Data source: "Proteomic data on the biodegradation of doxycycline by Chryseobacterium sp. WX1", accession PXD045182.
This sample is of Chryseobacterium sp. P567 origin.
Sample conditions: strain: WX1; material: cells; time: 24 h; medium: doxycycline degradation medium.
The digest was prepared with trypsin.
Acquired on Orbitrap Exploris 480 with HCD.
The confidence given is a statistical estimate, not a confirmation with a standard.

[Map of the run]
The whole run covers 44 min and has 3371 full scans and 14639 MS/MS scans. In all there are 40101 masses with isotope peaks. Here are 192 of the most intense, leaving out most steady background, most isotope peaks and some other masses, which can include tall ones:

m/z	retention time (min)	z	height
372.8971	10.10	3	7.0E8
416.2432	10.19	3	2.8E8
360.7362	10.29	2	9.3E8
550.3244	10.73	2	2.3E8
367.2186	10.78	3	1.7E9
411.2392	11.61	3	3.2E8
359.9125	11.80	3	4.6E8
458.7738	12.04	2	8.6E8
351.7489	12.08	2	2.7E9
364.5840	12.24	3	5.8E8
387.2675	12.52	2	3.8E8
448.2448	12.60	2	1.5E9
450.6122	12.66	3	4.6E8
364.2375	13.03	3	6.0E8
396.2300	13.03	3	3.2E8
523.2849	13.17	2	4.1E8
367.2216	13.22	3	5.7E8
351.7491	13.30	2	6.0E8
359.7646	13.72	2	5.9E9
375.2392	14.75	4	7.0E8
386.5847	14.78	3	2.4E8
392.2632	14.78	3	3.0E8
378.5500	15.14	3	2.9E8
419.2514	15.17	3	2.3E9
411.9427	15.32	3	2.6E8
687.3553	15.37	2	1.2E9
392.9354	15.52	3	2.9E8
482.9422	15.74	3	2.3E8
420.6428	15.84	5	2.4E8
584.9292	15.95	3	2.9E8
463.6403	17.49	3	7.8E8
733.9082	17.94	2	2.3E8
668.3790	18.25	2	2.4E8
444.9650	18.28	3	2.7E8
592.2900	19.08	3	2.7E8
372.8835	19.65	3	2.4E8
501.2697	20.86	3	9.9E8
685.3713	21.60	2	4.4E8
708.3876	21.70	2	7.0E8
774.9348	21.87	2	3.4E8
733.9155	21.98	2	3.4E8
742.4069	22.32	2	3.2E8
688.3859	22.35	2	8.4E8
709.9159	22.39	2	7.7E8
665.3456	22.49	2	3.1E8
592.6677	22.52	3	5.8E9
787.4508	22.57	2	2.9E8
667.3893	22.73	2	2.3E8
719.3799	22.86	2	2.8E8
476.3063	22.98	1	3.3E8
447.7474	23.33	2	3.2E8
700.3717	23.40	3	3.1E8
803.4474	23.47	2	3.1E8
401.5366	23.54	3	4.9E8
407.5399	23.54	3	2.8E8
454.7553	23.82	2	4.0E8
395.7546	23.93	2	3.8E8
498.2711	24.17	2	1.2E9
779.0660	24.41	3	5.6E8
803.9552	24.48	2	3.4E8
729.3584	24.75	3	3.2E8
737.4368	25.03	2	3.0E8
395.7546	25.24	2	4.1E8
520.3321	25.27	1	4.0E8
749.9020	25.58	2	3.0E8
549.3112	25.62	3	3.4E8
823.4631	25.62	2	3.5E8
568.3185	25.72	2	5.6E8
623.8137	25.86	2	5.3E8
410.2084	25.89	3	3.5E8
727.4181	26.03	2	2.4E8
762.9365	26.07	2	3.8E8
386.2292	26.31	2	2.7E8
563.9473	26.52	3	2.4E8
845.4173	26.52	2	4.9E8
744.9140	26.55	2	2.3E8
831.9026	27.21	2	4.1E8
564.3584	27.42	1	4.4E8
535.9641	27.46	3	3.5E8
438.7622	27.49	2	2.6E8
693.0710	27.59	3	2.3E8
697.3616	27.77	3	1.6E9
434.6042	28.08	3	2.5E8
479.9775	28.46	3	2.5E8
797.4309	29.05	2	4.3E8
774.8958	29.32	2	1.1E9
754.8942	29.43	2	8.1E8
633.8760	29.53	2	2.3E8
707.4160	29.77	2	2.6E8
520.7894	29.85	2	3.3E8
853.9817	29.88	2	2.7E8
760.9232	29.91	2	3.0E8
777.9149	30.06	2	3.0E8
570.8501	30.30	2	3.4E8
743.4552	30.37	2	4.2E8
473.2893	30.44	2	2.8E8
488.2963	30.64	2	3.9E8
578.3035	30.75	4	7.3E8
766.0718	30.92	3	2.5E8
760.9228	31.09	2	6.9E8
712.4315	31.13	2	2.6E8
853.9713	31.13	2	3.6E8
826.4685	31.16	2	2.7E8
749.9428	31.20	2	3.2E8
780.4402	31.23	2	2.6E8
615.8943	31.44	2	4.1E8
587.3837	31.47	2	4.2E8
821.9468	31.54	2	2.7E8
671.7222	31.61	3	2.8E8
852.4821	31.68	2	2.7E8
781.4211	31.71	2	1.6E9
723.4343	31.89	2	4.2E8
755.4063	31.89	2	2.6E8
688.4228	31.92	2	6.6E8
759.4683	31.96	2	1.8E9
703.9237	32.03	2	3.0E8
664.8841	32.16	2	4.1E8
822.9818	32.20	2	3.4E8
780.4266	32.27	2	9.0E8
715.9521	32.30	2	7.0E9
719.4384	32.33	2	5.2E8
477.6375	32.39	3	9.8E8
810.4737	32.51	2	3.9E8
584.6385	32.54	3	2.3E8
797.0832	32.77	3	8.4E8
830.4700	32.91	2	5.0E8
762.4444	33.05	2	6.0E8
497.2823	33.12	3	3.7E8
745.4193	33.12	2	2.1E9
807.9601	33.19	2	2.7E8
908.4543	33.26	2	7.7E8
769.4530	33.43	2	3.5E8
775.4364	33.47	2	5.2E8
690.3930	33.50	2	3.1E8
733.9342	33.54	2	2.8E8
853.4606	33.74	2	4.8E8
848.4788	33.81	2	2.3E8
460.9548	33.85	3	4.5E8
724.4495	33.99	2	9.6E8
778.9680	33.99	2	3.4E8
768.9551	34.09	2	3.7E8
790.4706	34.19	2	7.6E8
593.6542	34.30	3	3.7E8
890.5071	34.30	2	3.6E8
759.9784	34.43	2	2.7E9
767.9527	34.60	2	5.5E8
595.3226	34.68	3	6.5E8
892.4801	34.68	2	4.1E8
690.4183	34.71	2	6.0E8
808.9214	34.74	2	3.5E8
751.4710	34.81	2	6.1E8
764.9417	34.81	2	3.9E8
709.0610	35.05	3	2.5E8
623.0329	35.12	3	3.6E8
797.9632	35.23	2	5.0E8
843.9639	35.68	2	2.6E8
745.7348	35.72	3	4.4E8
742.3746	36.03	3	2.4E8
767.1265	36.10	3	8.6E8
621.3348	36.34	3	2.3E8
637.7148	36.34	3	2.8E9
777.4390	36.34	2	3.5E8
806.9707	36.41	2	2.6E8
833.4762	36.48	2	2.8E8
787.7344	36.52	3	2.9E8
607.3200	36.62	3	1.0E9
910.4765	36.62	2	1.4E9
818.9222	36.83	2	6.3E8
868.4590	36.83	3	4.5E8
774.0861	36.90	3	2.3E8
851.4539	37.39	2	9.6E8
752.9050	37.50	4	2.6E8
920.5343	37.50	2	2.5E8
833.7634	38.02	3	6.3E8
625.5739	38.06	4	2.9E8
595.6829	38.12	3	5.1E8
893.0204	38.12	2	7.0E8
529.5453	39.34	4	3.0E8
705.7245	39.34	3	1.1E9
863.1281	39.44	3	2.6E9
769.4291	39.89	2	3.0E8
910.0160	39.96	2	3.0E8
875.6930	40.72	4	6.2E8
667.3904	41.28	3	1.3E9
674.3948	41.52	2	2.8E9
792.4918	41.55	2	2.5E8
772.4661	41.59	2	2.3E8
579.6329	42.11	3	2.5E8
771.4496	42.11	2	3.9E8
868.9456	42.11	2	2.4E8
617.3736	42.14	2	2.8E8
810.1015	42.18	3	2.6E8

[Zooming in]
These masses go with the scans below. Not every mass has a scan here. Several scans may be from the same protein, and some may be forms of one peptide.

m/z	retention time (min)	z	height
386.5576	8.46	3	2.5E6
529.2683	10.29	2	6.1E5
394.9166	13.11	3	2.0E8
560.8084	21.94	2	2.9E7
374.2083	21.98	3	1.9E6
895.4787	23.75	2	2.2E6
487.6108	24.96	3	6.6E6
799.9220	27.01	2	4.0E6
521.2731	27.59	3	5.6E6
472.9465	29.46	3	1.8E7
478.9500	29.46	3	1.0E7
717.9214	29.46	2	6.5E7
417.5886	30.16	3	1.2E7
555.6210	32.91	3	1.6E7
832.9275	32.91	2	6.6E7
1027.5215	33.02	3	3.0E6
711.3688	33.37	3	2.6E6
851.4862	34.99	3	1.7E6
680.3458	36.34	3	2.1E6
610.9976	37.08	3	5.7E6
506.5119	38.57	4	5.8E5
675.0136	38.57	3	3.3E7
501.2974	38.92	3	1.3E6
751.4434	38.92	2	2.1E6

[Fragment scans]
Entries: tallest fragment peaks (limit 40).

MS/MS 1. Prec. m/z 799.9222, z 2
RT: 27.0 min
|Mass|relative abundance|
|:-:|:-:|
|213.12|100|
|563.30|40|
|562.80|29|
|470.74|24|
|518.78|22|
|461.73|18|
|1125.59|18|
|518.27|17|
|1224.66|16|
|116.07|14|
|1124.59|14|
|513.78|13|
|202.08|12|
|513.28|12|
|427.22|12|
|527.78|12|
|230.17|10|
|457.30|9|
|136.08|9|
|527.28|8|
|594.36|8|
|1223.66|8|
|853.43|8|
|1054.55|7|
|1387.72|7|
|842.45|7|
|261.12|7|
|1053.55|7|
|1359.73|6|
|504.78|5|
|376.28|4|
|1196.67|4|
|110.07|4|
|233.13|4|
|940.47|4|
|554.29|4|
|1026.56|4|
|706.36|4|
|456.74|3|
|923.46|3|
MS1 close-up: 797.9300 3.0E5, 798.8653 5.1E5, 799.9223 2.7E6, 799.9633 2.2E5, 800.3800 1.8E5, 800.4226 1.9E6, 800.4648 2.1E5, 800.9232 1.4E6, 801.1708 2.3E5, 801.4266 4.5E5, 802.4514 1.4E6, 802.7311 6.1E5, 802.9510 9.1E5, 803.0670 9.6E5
Identified fragments: 116.07 y1 +P; 213.12 y2 +P; 457.30 b3 +[TMT6plex]-AGV; 594.36 b4 +H; 853.43 b7 +SGD; 427.22 b7^2; 940.47 b8 +S; 470.74 b8^2; 1053.55 b9 +I; 527.28 b9^2; 1124.59 b10 +A; 562.80 b10^2; 1223.66 b11 +V; 461.73 b8-H2O^2; 518.27 b9-H2O^2; 233.13 int(YP-CO); 261.12 int(YP); 110.07 H immonium; 136.08 Y immonium; 230.17 cleaved tag; 518.78 b9-H2O^2 iso1; 1054.55 b9 iso1; 1125.59 b10 iso1
Best candidate: [TMT6plex]-AGVHSGDSIAVYPP (confidence 99%)
Source protein: Carbamoyl phosphate synthase large chain (carB, A0A411DKQ7, Chryseobacterium indologenes)

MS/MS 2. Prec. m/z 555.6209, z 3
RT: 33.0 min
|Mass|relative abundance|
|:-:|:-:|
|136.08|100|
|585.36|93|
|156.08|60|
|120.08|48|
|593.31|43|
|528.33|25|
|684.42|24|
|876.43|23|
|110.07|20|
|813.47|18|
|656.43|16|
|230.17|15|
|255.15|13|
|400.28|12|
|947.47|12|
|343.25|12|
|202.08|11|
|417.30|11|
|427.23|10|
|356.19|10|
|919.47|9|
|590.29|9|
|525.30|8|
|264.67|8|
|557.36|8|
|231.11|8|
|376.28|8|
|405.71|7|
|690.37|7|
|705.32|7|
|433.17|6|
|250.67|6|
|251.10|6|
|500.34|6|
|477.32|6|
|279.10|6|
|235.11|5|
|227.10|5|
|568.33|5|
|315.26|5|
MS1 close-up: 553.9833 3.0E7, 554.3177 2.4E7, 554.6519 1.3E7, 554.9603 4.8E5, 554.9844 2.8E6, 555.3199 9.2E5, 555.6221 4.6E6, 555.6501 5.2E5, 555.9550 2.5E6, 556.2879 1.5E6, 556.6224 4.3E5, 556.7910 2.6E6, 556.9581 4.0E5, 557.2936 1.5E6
Identified fragments: 156.08 y1 +H; 255.15 y2 +V; 356.19 y3 +T; 427.23 y4 +A; 590.29 y5 +Y; 705.32 y6 +D; 343.25 b1 +[TMT6plex]-I; 400.28 b2 +G; 528.33 b3 +Q; 585.36 b4 +G; 684.42 b5 +V; 813.47 b6 +E; 568.33 b4-NH3; 315.26 a1; 500.34 a3; 557.36 a4; 656.43 a5; 235.11 int(YA); 251.10 int(DY-CO); 279.10 int(DY); 110.07 H immonium; 120.08 F immonium; 136.08 Y immonium; 230.17 cleaved tag
Best candidate: [TMT6plex]-IGQGVEFDYATVH (confidence 99%)
Source protein: Carbamoyl phosphate synthase large chain (carB, A0A411DKQ7, Chryseobacterium indologenes)

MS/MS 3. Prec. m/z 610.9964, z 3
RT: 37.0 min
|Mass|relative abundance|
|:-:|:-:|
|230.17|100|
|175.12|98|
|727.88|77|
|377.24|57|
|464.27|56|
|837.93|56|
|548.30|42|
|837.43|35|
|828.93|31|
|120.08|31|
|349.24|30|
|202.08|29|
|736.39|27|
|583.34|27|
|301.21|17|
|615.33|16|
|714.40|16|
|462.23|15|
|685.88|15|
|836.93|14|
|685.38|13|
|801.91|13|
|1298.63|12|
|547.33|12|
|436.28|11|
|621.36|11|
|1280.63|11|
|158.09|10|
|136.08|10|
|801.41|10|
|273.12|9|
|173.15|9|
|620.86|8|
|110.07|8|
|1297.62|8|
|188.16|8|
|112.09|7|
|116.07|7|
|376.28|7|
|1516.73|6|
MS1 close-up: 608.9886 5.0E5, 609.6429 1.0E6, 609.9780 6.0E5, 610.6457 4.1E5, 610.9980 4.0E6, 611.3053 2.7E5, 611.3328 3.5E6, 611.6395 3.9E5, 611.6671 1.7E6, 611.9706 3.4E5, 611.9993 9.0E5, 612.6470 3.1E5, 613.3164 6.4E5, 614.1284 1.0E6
Identified fragments: 175.12 y1 +R; 462.23 y4 +TAD; 548.30 y7^2 +K[TMT6plex]FE; 727.88 y10^2 +PFD; 377.24 b1 +[TMT6plex]-F; 621.36 b3 +PF; 736.39 b4 +D; 547.33 b5^2 +K[TMT6plex]; 620.86 b6^2 +F; 685.38 b7^2 +E; 828.93 b10^2 +TAD; 158.09 y1-NH3; 273.12 y2-NH3; 349.24 a1; 112.09 R-NH3 immonium; 120.08 F immonium; 230.17 cleaved tag; 685.88 b7^2 iso1
Best candidate: [TMT6plex]-FPFDK[TMT6plex]FETADR (confidence 99%)
Source protein: Carbamoyl phosphate synthase large chain (carB, A0A411DKQ7, Chryseobacterium indologenes)

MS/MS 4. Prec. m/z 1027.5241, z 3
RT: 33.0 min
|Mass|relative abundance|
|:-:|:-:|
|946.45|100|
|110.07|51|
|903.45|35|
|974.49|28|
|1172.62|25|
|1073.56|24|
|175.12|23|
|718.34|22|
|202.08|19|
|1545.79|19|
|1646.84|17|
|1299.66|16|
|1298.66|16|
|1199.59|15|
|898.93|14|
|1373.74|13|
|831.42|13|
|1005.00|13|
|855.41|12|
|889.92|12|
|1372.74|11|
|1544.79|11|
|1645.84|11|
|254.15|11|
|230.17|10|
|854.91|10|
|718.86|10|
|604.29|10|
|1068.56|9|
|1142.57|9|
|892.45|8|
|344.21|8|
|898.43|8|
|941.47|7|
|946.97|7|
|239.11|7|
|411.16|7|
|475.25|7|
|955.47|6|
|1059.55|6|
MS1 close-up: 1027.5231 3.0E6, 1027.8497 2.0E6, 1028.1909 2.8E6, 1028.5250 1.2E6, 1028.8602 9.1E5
Identified fragments: 175.12 y1 +R; 903.45 y8; 974.49 y9 +A; 1073.56 y10 +V; 1172.62 y11 +V; 1372.74 y13 +SI; 1544.79 y15 +GD; 1645.84 y16 +T; 344.21 b1 +[TMT6plex]-N; 475.25 b2 +M; 604.29 b3 +E; 718.34 b4 +N; 831.42 b5 +I; 946.45 b6 +D; 1142.57 b8 +PV; 1199.59 b9 +G; 1298.66 b10 +V; 854.91 b14^2; 898.43 b15^2 +S; 1059.55 y21-NH3^2; 889.92 b15-NH3^2; 239.11 int(HT); 254.15 int(PVG); 411.16 int(HTGD); 110.07 H immonium; 230.17 cleaved tag; 855.41 b14^2 iso1; 898.93 b15^2 iso1; 1299.66 b10 iso1; 1373.74 y13 iso1; 1545.79 y15 iso1; 1646.84 y16 iso1
Best candidate: [TMT6plex]-NMENIDPVGVHTGDSIVVAPSQTLSDR (confidence 99%)
Source protein: Carbamoyl phosphate synthase large chain (carB, A0A411DKQ7, Chryseobacterium indologenes)

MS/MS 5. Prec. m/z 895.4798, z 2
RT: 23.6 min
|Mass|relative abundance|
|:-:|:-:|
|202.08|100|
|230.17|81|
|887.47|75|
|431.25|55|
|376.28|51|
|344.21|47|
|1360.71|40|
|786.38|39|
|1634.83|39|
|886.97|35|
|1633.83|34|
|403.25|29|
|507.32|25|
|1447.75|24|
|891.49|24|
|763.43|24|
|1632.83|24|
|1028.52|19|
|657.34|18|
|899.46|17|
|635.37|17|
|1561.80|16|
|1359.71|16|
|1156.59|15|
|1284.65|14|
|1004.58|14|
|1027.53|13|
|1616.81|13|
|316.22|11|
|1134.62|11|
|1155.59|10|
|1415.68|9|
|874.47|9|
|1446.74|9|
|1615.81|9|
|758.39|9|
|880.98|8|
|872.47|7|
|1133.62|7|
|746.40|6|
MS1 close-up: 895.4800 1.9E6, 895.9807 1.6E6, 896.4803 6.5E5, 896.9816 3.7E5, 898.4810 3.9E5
Identified fragments: 376.28 y1 +K[TMT6plex]; 507.32 y2 +M; 635.37 y3 +Q; 763.43 y4 +Q; 891.49 y5 +Q; 1004.58 y6 +I; 1133.62 y7 +E; 1359.71 y9 +PE; 1446.74 y10 +S; 344.21 b1 +[TMT6plex]-N; 431.25 b2 +S; 657.34 b4 +PE; 786.38 b5 +E; 899.46 b6 +I; 1027.53 b7 +Q; 1155.59 b8 +Q; 746.40 y4-NH3; 874.47 y5-NH3; 316.22 a1; 403.25 a2; 758.39 a5; 886.97 precursor-NH3^2; 230.17 cleaved tag; 1156.59 b8 iso1
Best candidate: [TMT6plex]-NSPEEIQQQMK[TMT6plex] (confidence 99%)
Source protein: Urocanate hydratase (hutU, A0A411DMG6, Chryseobacterium indologenes)

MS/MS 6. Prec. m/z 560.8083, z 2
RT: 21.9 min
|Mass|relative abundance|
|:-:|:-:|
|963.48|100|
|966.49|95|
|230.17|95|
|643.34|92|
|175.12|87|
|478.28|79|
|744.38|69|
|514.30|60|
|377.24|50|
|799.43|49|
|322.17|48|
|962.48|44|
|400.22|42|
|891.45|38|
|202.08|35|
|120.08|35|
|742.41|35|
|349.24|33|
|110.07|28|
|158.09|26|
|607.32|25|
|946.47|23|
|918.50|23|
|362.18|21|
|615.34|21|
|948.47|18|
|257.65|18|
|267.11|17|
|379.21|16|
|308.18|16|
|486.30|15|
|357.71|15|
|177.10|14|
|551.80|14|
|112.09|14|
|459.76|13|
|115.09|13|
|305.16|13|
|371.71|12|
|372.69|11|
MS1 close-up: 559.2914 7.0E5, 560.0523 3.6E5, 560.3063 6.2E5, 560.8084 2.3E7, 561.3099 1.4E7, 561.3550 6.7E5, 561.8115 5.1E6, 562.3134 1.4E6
Identified fragments: 175.12 y1 +R; 379.21 y3 +GF; 478.28 y4 +V; 607.32 y5 +E; 744.38 y6 +H; 372.69 y6^2; 377.24 b1 +[TMT6plex]-F; 514.30 b2 +H; 643.34 b3 +E; 742.41 b4 +V; 371.71 b4^2; 799.43 b5 +G; 400.22 b5^2; 158.09 y1-NH3; 305.16 y2-NH3; 362.18 y3-NH3; 349.24 a1; 486.30 a2; 615.34 a3; 551.80 precursor-H2O^2; 267.11 int(HE); 110.07 H immonium; 112.09 R-NH3 immonium; 120.08 F immonium; 230.17 cleaved tag
Best candidate: [TMT6plex]-FHEVGFR (confidence 85%)
Source protein: Carbamoyl phosphate synthase large chain (carB, A0A411DKQ7, Chryseobacterium indologenes)

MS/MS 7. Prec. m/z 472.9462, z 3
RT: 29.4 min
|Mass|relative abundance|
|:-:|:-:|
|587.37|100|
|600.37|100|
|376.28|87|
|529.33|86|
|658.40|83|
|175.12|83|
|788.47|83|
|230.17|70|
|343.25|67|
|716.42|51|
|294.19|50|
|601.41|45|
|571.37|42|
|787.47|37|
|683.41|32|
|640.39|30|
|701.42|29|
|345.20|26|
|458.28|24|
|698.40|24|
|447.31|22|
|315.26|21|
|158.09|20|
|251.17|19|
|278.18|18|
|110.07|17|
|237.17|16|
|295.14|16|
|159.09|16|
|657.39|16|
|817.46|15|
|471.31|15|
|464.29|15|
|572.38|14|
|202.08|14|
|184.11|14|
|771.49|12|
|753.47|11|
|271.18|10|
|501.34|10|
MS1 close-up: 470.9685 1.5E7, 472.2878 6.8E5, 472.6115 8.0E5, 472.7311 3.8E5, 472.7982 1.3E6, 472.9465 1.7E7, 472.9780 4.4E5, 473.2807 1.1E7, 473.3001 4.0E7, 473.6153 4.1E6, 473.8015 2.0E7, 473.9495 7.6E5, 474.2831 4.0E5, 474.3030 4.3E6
Identified fragments: 376.28 y1 +K[TMT6plex]; 447.31 y2 +A; 587.37 y4 +GT[Dehydrated]; 294.19 y4^2; 716.42 y5 +E; 817.46 y6 +T; 343.25 b1 +[TMT6plex]-I; 529.33 b2 +W; 600.37 b3 +A; 701.42 b4 +T; 698.40 y5-H2O; 683.41 b4-H2O; 315.26 a1; 501.34 a2; 572.38 a3; 159.09 W immonium; 230.17 cleaved tag
Best candidate: [TMT6plex]-IWATEGT[Dehydrated]AK[TMT6plex] (confidence 85%)
Source protein: Carbamoyl phosphate synthase large chain (carB, A0A411DKQ7, Chryseobacterium indologenes)

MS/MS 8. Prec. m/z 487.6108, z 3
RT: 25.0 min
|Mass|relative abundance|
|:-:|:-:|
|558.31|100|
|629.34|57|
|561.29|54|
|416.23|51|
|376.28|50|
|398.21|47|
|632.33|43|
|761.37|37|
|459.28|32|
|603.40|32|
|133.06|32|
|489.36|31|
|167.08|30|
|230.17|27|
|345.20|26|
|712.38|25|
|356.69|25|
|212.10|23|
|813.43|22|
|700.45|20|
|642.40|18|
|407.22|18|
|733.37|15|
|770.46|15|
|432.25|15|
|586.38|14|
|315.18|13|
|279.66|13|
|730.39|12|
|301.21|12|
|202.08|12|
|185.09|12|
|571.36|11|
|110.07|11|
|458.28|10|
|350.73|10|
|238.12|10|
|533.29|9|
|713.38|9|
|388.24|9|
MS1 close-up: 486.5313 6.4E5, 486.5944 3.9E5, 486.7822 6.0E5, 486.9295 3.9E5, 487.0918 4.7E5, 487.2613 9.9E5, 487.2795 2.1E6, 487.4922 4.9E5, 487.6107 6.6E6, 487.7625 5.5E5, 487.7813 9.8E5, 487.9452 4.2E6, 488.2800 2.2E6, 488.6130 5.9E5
Identified fragments: 376.28 y1 +K[TMT6plex]; 489.36 y2 +L; 603.40 y3 +N; 700.45 y4 +P; 350.73 y4^2; 301.21 b1 +[TMT6plex]-A; 432.25 b2 +M; 561.29 b3 +E; 632.33 b4 +A; 761.37 b5 +E; 586.38 y3-NH3; 533.29 a3; 733.37 a5; 230.17 cleaved tag
Best candidate: [TMT6plex]-AMEAEPNLK[TMT6plex] (confidence 99%)
Source protein: Urocanate hydratase (hutU, A0A411DMG6, Chryseobacterium indologenes)

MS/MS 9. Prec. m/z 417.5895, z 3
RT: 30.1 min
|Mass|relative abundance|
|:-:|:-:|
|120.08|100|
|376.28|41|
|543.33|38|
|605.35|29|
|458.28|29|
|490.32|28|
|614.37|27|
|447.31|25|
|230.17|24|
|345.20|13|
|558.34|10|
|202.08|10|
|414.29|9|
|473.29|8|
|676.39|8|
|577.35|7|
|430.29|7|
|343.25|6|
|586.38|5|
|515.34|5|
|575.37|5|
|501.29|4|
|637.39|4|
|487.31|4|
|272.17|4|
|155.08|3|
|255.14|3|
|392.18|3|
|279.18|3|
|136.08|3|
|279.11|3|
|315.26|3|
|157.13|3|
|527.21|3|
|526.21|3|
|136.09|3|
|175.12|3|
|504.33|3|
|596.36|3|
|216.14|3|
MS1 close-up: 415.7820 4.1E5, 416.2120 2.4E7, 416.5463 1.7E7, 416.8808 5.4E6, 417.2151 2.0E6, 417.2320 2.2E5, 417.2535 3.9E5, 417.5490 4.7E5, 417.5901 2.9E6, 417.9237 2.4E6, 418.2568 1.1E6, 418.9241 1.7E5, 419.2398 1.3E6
Identified fragments: 376.28 y1 +K[TMT6plex]; 490.32 y2 +N; 637.39 y3 +F; 343.25 b1 +[TMT6plex]-I; 414.29 b2 +A; 543.33 b3 +E; 614.37 b4 +A; 473.29 y2-NH3; 596.36 b4-H2O; 315.26 a1; 515.34 a3; 586.38 a4; 120.08 F immonium; 230.17 cleaved tag
Best candidate: [TMT6plex]-IAEAFNK[TMT6plex] (confidence 99%)
Source protein: Urocanate hydratase (hutU, A0A411DMG6, Chryseobacterium indologenes)

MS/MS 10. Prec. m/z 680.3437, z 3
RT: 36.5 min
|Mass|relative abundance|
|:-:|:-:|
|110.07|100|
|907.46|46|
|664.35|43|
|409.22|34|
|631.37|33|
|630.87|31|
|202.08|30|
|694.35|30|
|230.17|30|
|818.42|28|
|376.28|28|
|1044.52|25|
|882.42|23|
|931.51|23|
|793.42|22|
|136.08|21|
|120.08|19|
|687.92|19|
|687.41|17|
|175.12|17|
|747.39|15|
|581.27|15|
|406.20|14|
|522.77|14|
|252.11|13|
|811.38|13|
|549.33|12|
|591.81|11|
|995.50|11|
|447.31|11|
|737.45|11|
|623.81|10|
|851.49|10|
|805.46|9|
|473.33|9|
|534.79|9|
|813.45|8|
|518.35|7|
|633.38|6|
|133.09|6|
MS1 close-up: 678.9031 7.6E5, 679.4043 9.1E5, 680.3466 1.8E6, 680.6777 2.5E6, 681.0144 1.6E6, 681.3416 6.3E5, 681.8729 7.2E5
Identified fragments: 175.12 y1 +R; 409.22 y3 +SF; 581.27 y5 +GD; 694.35 y6 +I; 793.42 y7 +V; 907.46 y8 +N; 1044.52 y9 +H; 522.77 y9^2; 549.33 b3 +[TMT6plex]-FTA; 664.35 b4 +D; 811.38 b5 +M[Oxidation]; 882.42 b6 +A; 995.50 b7 +I; 623.81 b9^2 +HN; 747.39 b5-CH4SO; 818.42 b6-CH4SO; 931.51 b7-CH4SO; 252.11 int(HN); 110.07 H immonium; 120.08 F immonium; 230.17 cleaved tag
Best candidate: [TMT6plex]-FTADM[Oxidation]AIHNVIGDSFR (confidence 99%)
Source protein: Urocanate hydratase (hutU, A0A411DMG6, Chryseobacterium indologenes)

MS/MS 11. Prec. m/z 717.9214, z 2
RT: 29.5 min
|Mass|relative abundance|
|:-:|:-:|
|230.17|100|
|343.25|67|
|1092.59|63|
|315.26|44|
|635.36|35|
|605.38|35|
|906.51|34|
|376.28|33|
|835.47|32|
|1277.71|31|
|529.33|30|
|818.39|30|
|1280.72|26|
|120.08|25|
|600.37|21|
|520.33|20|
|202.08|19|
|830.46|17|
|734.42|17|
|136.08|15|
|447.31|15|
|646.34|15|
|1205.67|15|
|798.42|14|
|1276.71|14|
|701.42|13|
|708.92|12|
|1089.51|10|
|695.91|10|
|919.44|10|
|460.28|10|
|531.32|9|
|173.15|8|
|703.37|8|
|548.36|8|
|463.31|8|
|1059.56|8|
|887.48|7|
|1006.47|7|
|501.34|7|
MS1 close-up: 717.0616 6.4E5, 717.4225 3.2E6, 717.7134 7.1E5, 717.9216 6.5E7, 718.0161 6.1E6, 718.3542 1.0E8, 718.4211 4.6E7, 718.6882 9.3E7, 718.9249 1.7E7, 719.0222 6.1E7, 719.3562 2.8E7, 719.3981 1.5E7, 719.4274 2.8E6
Compared with scan 7, this peptide measures about 18.01 Da heavier. Recurring here: scan 7's b1, b2, b3, b4, y1 and y2. Moved by the same mass: scan 7's y4 to 605.38, y5 to 734.42, y6 to 835.47.
Identified fragments: 376.28 y1 +K[TMT6plex]; 447.31 y2 +A; 548.36 y3 +T; 605.38 y4 +G; 734.42 y5 +E; 835.47 y6 +T; 906.51 y7 +A; 1092.59 y8 +W; 343.25 b1 +[TMT6plex]-I; 529.33 b2 +W; 600.37 b3 +A; 701.42 b4 +T; 830.46 b5 +E; 887.48 b6 +G; 1059.56 b8 +TA; 315.26 a1; 501.34 a2; 708.92 precursor-H2O^2; 230.17 cleaved tag
Best candidate: [TMT6plex]-IWATEGTAK[TMT6plex] (confidence 99%)
Source protein: Carbamoyl phosphate synthase large chain (carB, A0A411DKQ7, Chryseobacterium indologenes)

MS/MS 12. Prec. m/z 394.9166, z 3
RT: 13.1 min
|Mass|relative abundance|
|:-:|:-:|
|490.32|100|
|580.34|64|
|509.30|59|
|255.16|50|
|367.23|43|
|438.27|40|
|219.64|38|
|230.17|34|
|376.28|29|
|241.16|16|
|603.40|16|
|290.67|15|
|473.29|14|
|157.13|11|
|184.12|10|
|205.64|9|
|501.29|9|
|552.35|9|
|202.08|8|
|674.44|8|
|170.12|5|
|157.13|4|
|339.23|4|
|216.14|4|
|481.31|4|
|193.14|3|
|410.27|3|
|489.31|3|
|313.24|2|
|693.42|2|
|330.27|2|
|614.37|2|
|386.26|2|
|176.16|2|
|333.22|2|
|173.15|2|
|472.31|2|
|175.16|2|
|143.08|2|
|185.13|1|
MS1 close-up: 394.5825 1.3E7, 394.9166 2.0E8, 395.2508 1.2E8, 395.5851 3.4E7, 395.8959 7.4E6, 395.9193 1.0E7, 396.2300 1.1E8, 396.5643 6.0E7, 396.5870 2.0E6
Identified fragments: 376.28 y1 +K[TMT6plex]; 490.32 y2 +N; 603.40 y3 +I; 674.44 y4 +A; 367.23 b1 +[TMT6plex]-H; 184.12 b1^2; 438.27 b2 +A; 219.64 b2^2; 509.30 b3 +A; 255.16 b3^2; 580.34 b4 +A; 290.67 b4^2; 693.42 b5 +I; 472.31 y2-H2O; 473.29 y2-NH3; 339.23 a1; 410.27 a2; 481.31 a3; 552.35 a4; 143.08 int(AA); 157.13 int(AI-CO); 185.13 int(AI); 230.17 cleaved tag
Best candidate: [TMT6plex]-HAAAINK[TMT6plex] (confidence 99%)
Source protein: Urocanate hydratase (hutU, A0A411DMG6, Chryseobacterium indologenes)

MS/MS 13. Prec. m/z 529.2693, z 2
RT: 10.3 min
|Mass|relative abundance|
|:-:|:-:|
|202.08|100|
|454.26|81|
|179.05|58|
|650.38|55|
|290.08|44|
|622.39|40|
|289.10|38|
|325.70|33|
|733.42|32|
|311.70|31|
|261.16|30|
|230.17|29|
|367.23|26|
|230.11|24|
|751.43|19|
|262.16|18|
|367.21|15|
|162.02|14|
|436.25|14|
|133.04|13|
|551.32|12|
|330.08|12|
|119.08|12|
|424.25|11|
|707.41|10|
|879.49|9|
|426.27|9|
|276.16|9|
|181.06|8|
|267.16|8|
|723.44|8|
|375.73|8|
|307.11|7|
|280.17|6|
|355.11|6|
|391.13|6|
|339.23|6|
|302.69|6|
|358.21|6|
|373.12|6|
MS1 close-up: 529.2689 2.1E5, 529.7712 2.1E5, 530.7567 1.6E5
Identified fragments: 179.05 y1 +C[Carbamidomethyl]; 307.11 y2 +Q; 367.23 b1 +[TMT6plex]-H; 454.26 b2 +S; 551.32 b3 +P; 650.38 b4 +V; 325.70 b4^2; 751.43 b5 +T; 879.49 b6 +Q; 289.10 y2-H2O; 290.08 y2-NH3; 391.13 y3-NH3; 436.25 b2-H2O; 733.42 b5-H2O; 367.21 b5-H2O^2; 339.23 a1; 426.27 a2; 622.39 a4; 723.44 a5; 230.11 int(TQ); 133.04 C(cam) immonium; 230.17 cleaved tag
Best candidate: [TMT6plex]-HSPVTQC[Carbamidomethyl] (confidence 99%)
Source protein: Carbamoyl phosphate synthase large chain (carB, A0A411DKQ7, Chryseobacterium indologenes)

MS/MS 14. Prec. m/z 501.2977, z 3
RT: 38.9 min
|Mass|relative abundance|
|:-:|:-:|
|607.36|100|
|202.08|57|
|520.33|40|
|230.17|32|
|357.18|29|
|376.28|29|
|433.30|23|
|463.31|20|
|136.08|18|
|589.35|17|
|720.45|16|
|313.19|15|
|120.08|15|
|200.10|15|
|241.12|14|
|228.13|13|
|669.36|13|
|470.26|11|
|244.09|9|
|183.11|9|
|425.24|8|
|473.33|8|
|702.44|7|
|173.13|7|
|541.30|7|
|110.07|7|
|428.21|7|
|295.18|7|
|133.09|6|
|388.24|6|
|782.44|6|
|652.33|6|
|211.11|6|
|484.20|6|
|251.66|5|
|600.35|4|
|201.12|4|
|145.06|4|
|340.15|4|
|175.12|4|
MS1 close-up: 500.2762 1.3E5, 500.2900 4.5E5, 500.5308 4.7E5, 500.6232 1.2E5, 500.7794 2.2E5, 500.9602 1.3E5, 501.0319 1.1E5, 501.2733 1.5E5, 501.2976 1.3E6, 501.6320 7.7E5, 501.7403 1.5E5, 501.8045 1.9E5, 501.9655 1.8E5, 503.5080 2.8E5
Identified fragments: 376.28 y1 +K[TMT6plex]; 463.31 y2 +S; 520.33 y3 +G; 607.36 y4 +S; 720.45 y5 +L; 228.13 b2 +LN; 357.18 b3 +E; 470.26 b4 +I; 541.30 b5 +A; 669.36 b6 +Q; 782.44 b7 +L; 251.66 y3-H2O^2; 589.35 y4-H2O; 295.18 y4-H2O^2; 702.44 y5-H2O; 211.11 b2-NH3; 340.15 b3-NH3; 652.33 b6-NH3; 145.06 int(SG); 173.13 int(LS-CO); 183.11 int(LS-H2O); 200.10 int(AQ); 201.12 int(LS); 244.09 int(NE); 313.19 int(IAQ); 428.21 int(NEIA); 230.17 cleaved tag
Best candidate: LNEIAQLLSGSK[TMT6plex] (confidence 99%)
Source protein: DNA repair protein RecN (EU348_13570, A0A411DP55, Chryseobacterium indologenes)

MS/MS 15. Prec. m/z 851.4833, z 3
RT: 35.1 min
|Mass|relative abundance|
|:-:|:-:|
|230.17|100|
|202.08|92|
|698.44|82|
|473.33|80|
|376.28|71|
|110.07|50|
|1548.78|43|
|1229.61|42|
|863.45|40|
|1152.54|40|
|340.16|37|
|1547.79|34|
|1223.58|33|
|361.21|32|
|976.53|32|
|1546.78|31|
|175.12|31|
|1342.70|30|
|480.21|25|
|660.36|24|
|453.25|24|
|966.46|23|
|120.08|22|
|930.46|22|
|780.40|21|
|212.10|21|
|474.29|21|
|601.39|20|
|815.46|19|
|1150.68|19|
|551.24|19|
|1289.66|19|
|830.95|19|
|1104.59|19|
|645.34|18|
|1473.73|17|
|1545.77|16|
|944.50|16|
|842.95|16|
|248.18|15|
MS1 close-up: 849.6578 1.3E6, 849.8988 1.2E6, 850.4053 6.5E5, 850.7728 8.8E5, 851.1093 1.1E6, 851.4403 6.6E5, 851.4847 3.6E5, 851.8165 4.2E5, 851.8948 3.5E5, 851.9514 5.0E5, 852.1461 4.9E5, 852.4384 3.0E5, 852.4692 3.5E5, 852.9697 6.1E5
Identified fragments: 376.28 y1 +K[TMT6plex]; 473.33 y2 +P; 601.39 y3 +Q; 698.44 y4 +P; 1150.68 y8; 863.45 b5; 976.53 b6 +I; 1104.59 b7 +Q; 1289.66 b9 +QG; 340.16 int(PNQ); 453.25 int(IPNQ); 120.08 F immonium; 230.17 cleaved tag
Best candidate: [TMT6plex]-TFQEQIQQGIPNQLPQPK[TMT6plex] (confidence 99%)
Source protein: Urocanate hydratase (hutU, A0A411DMG6, Chryseobacterium indologenes)

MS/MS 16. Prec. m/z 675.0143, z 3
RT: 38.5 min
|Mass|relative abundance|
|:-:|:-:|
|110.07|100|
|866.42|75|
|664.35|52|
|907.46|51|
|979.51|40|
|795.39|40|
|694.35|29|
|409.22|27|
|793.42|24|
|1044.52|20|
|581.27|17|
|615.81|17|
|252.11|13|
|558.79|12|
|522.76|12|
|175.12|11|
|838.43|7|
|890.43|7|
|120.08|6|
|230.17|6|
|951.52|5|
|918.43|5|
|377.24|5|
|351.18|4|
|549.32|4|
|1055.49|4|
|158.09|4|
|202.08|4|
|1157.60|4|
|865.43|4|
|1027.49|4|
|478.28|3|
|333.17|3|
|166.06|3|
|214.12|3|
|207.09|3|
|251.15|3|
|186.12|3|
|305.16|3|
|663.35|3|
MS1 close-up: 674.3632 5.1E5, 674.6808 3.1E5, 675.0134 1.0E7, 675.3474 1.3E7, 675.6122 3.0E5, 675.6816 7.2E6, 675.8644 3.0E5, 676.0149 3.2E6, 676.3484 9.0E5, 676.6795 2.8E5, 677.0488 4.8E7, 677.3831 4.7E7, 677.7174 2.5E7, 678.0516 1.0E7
Relative to scan 10, the neutral mass is about 15.99 Da lighter. The peaks in common include that scan's y1, y3, y5, y6, y7, y8, y9 and y9^2. Moved by the same mass, divided by the ion's charge: scan 10's b5 to 795.39, b6 to 866.42, b7 to 979.51, b9^2 to 615.81.
Identified fragments: 175.12 y1 +R; 409.22 y3 +SF; 581.27 y5 +GD; 694.35 y6 +I; 793.42 y7 +V; 907.46 y8 +N; 1044.52 y9 +H; 522.76 y9^2; 1157.60 y10 +I; 377.24 b1 +[TMT6plex]-F; 478.28 b2 +T; 549.32 b3 +A; 664.35 b4 +D; 795.39 b5 +M; 866.42 b6 +A; 979.51 b7 +I; 558.79 b8^2 +H; 615.81 b9^2 +N; 158.09 y1-NH3; 305.16 y2-NH3; 890.43 y8-NH3; 1027.49 y9-NH3; 838.43 a6; 951.52 a7; 186.12 int(NV-CO); 214.12 int(NV); 251.15 int(IH); 252.11 int(HN); 351.18 int(HNV); 110.07 H immonium; 120.08 F immonium; 230.17 cleaved tag
Best candidate: [TMT6plex]-FTADMAIHNVIGDSFR (confidence 99%)
Source protein: Urocanate hydratase (hutU, A0A411DMG6, Chryseobacterium indologenes)

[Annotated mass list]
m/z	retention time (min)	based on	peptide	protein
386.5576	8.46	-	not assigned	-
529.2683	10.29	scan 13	[TMT6plex]-HSPVTQC[Carbamidomethyl]	carB
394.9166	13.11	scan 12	[TMT6plex]-HAAAINK[TMT6plex]	hutU
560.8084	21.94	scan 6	[TMT6plex]-FHEVGFR	carB
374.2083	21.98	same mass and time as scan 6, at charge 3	[TMT6plex]-FHEVGFR	carB
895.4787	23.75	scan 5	[TMT6plex]-NSPEEIQQQMK[TMT6plex]	hutU
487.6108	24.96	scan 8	[TMT6plex]-AMEAEPNLK[TMT6plex]	hutU
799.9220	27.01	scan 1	[TMT6plex]-AGVHSGDSIAVYPP	carB
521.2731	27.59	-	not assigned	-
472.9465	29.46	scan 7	[TMT6plex]-IWATEGT[Dehydrated]AK[TMT6plex]	carB
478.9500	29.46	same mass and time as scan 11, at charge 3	[TMT6plex]-IWATEGTAK[TMT6plex]	carB
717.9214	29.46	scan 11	[TMT6plex]-IWATEGTAK[TMT6plex]	carB
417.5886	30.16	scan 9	[TMT6plex]-IAEAFNK[TMT6plex]	hutU
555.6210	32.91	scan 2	[TMT6plex]-IGQGVEFDYATVH	carB
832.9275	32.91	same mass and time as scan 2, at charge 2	[TMT6plex]-IGQGVEFDYATVH	carB
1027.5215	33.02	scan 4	[TMT6plex]-NMENIDPVGVHTGDSIVVAPSQTLSDR	carB
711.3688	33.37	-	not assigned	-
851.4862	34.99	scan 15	[TMT6plex]-TFQEQIQQGIPNQLPQPK[TMT6plex]	hutU
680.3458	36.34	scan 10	[TMT6plex]-FTADM[Oxidation]AIHNVIGDSFR	hutU
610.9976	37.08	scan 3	[TMT6plex]-FPFDK[TMT6plex]FETADR	carB
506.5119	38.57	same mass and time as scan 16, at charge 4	[TMT6plex]-FTADMAIHNVIGDSFR	hutU
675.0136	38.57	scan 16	[TMT6plex]-FTADMAIHNVIGDSFR	hutU
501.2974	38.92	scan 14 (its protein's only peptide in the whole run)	LNEIAQLLSGSK[TMT6plex]	DNA repair protein RecN (A0A411DP55) (rests on one peptide)
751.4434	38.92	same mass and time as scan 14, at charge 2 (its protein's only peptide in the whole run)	LNEIAQLLSGSK[TMT6plex]	DNA repair protein RecN (A0A411DP55) (rests on one peptide)

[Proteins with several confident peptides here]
- Scans 1, 2, 3, 4, 6, 7, 11 and 13: 7 peptides of Carbamoyl phosphate synthase large chain (carB, A0A411DKQ7, Chryseobacterium indologenes). These scans cover residues 197-203, 232-258, 359-369, 565-577, 777-790 and 958-973 of its 1059 residues.
- Scans 5, 8, 9, 10, 12, 15 and 16: 6 peptides of Urocanate hydratase (hutU, A0A411DMG6, Chryseobacterium indologenes). These scans cover residues 2-19, 378-384, 472-482, 515-521, 559-574 and 641-649 of its 661 residues.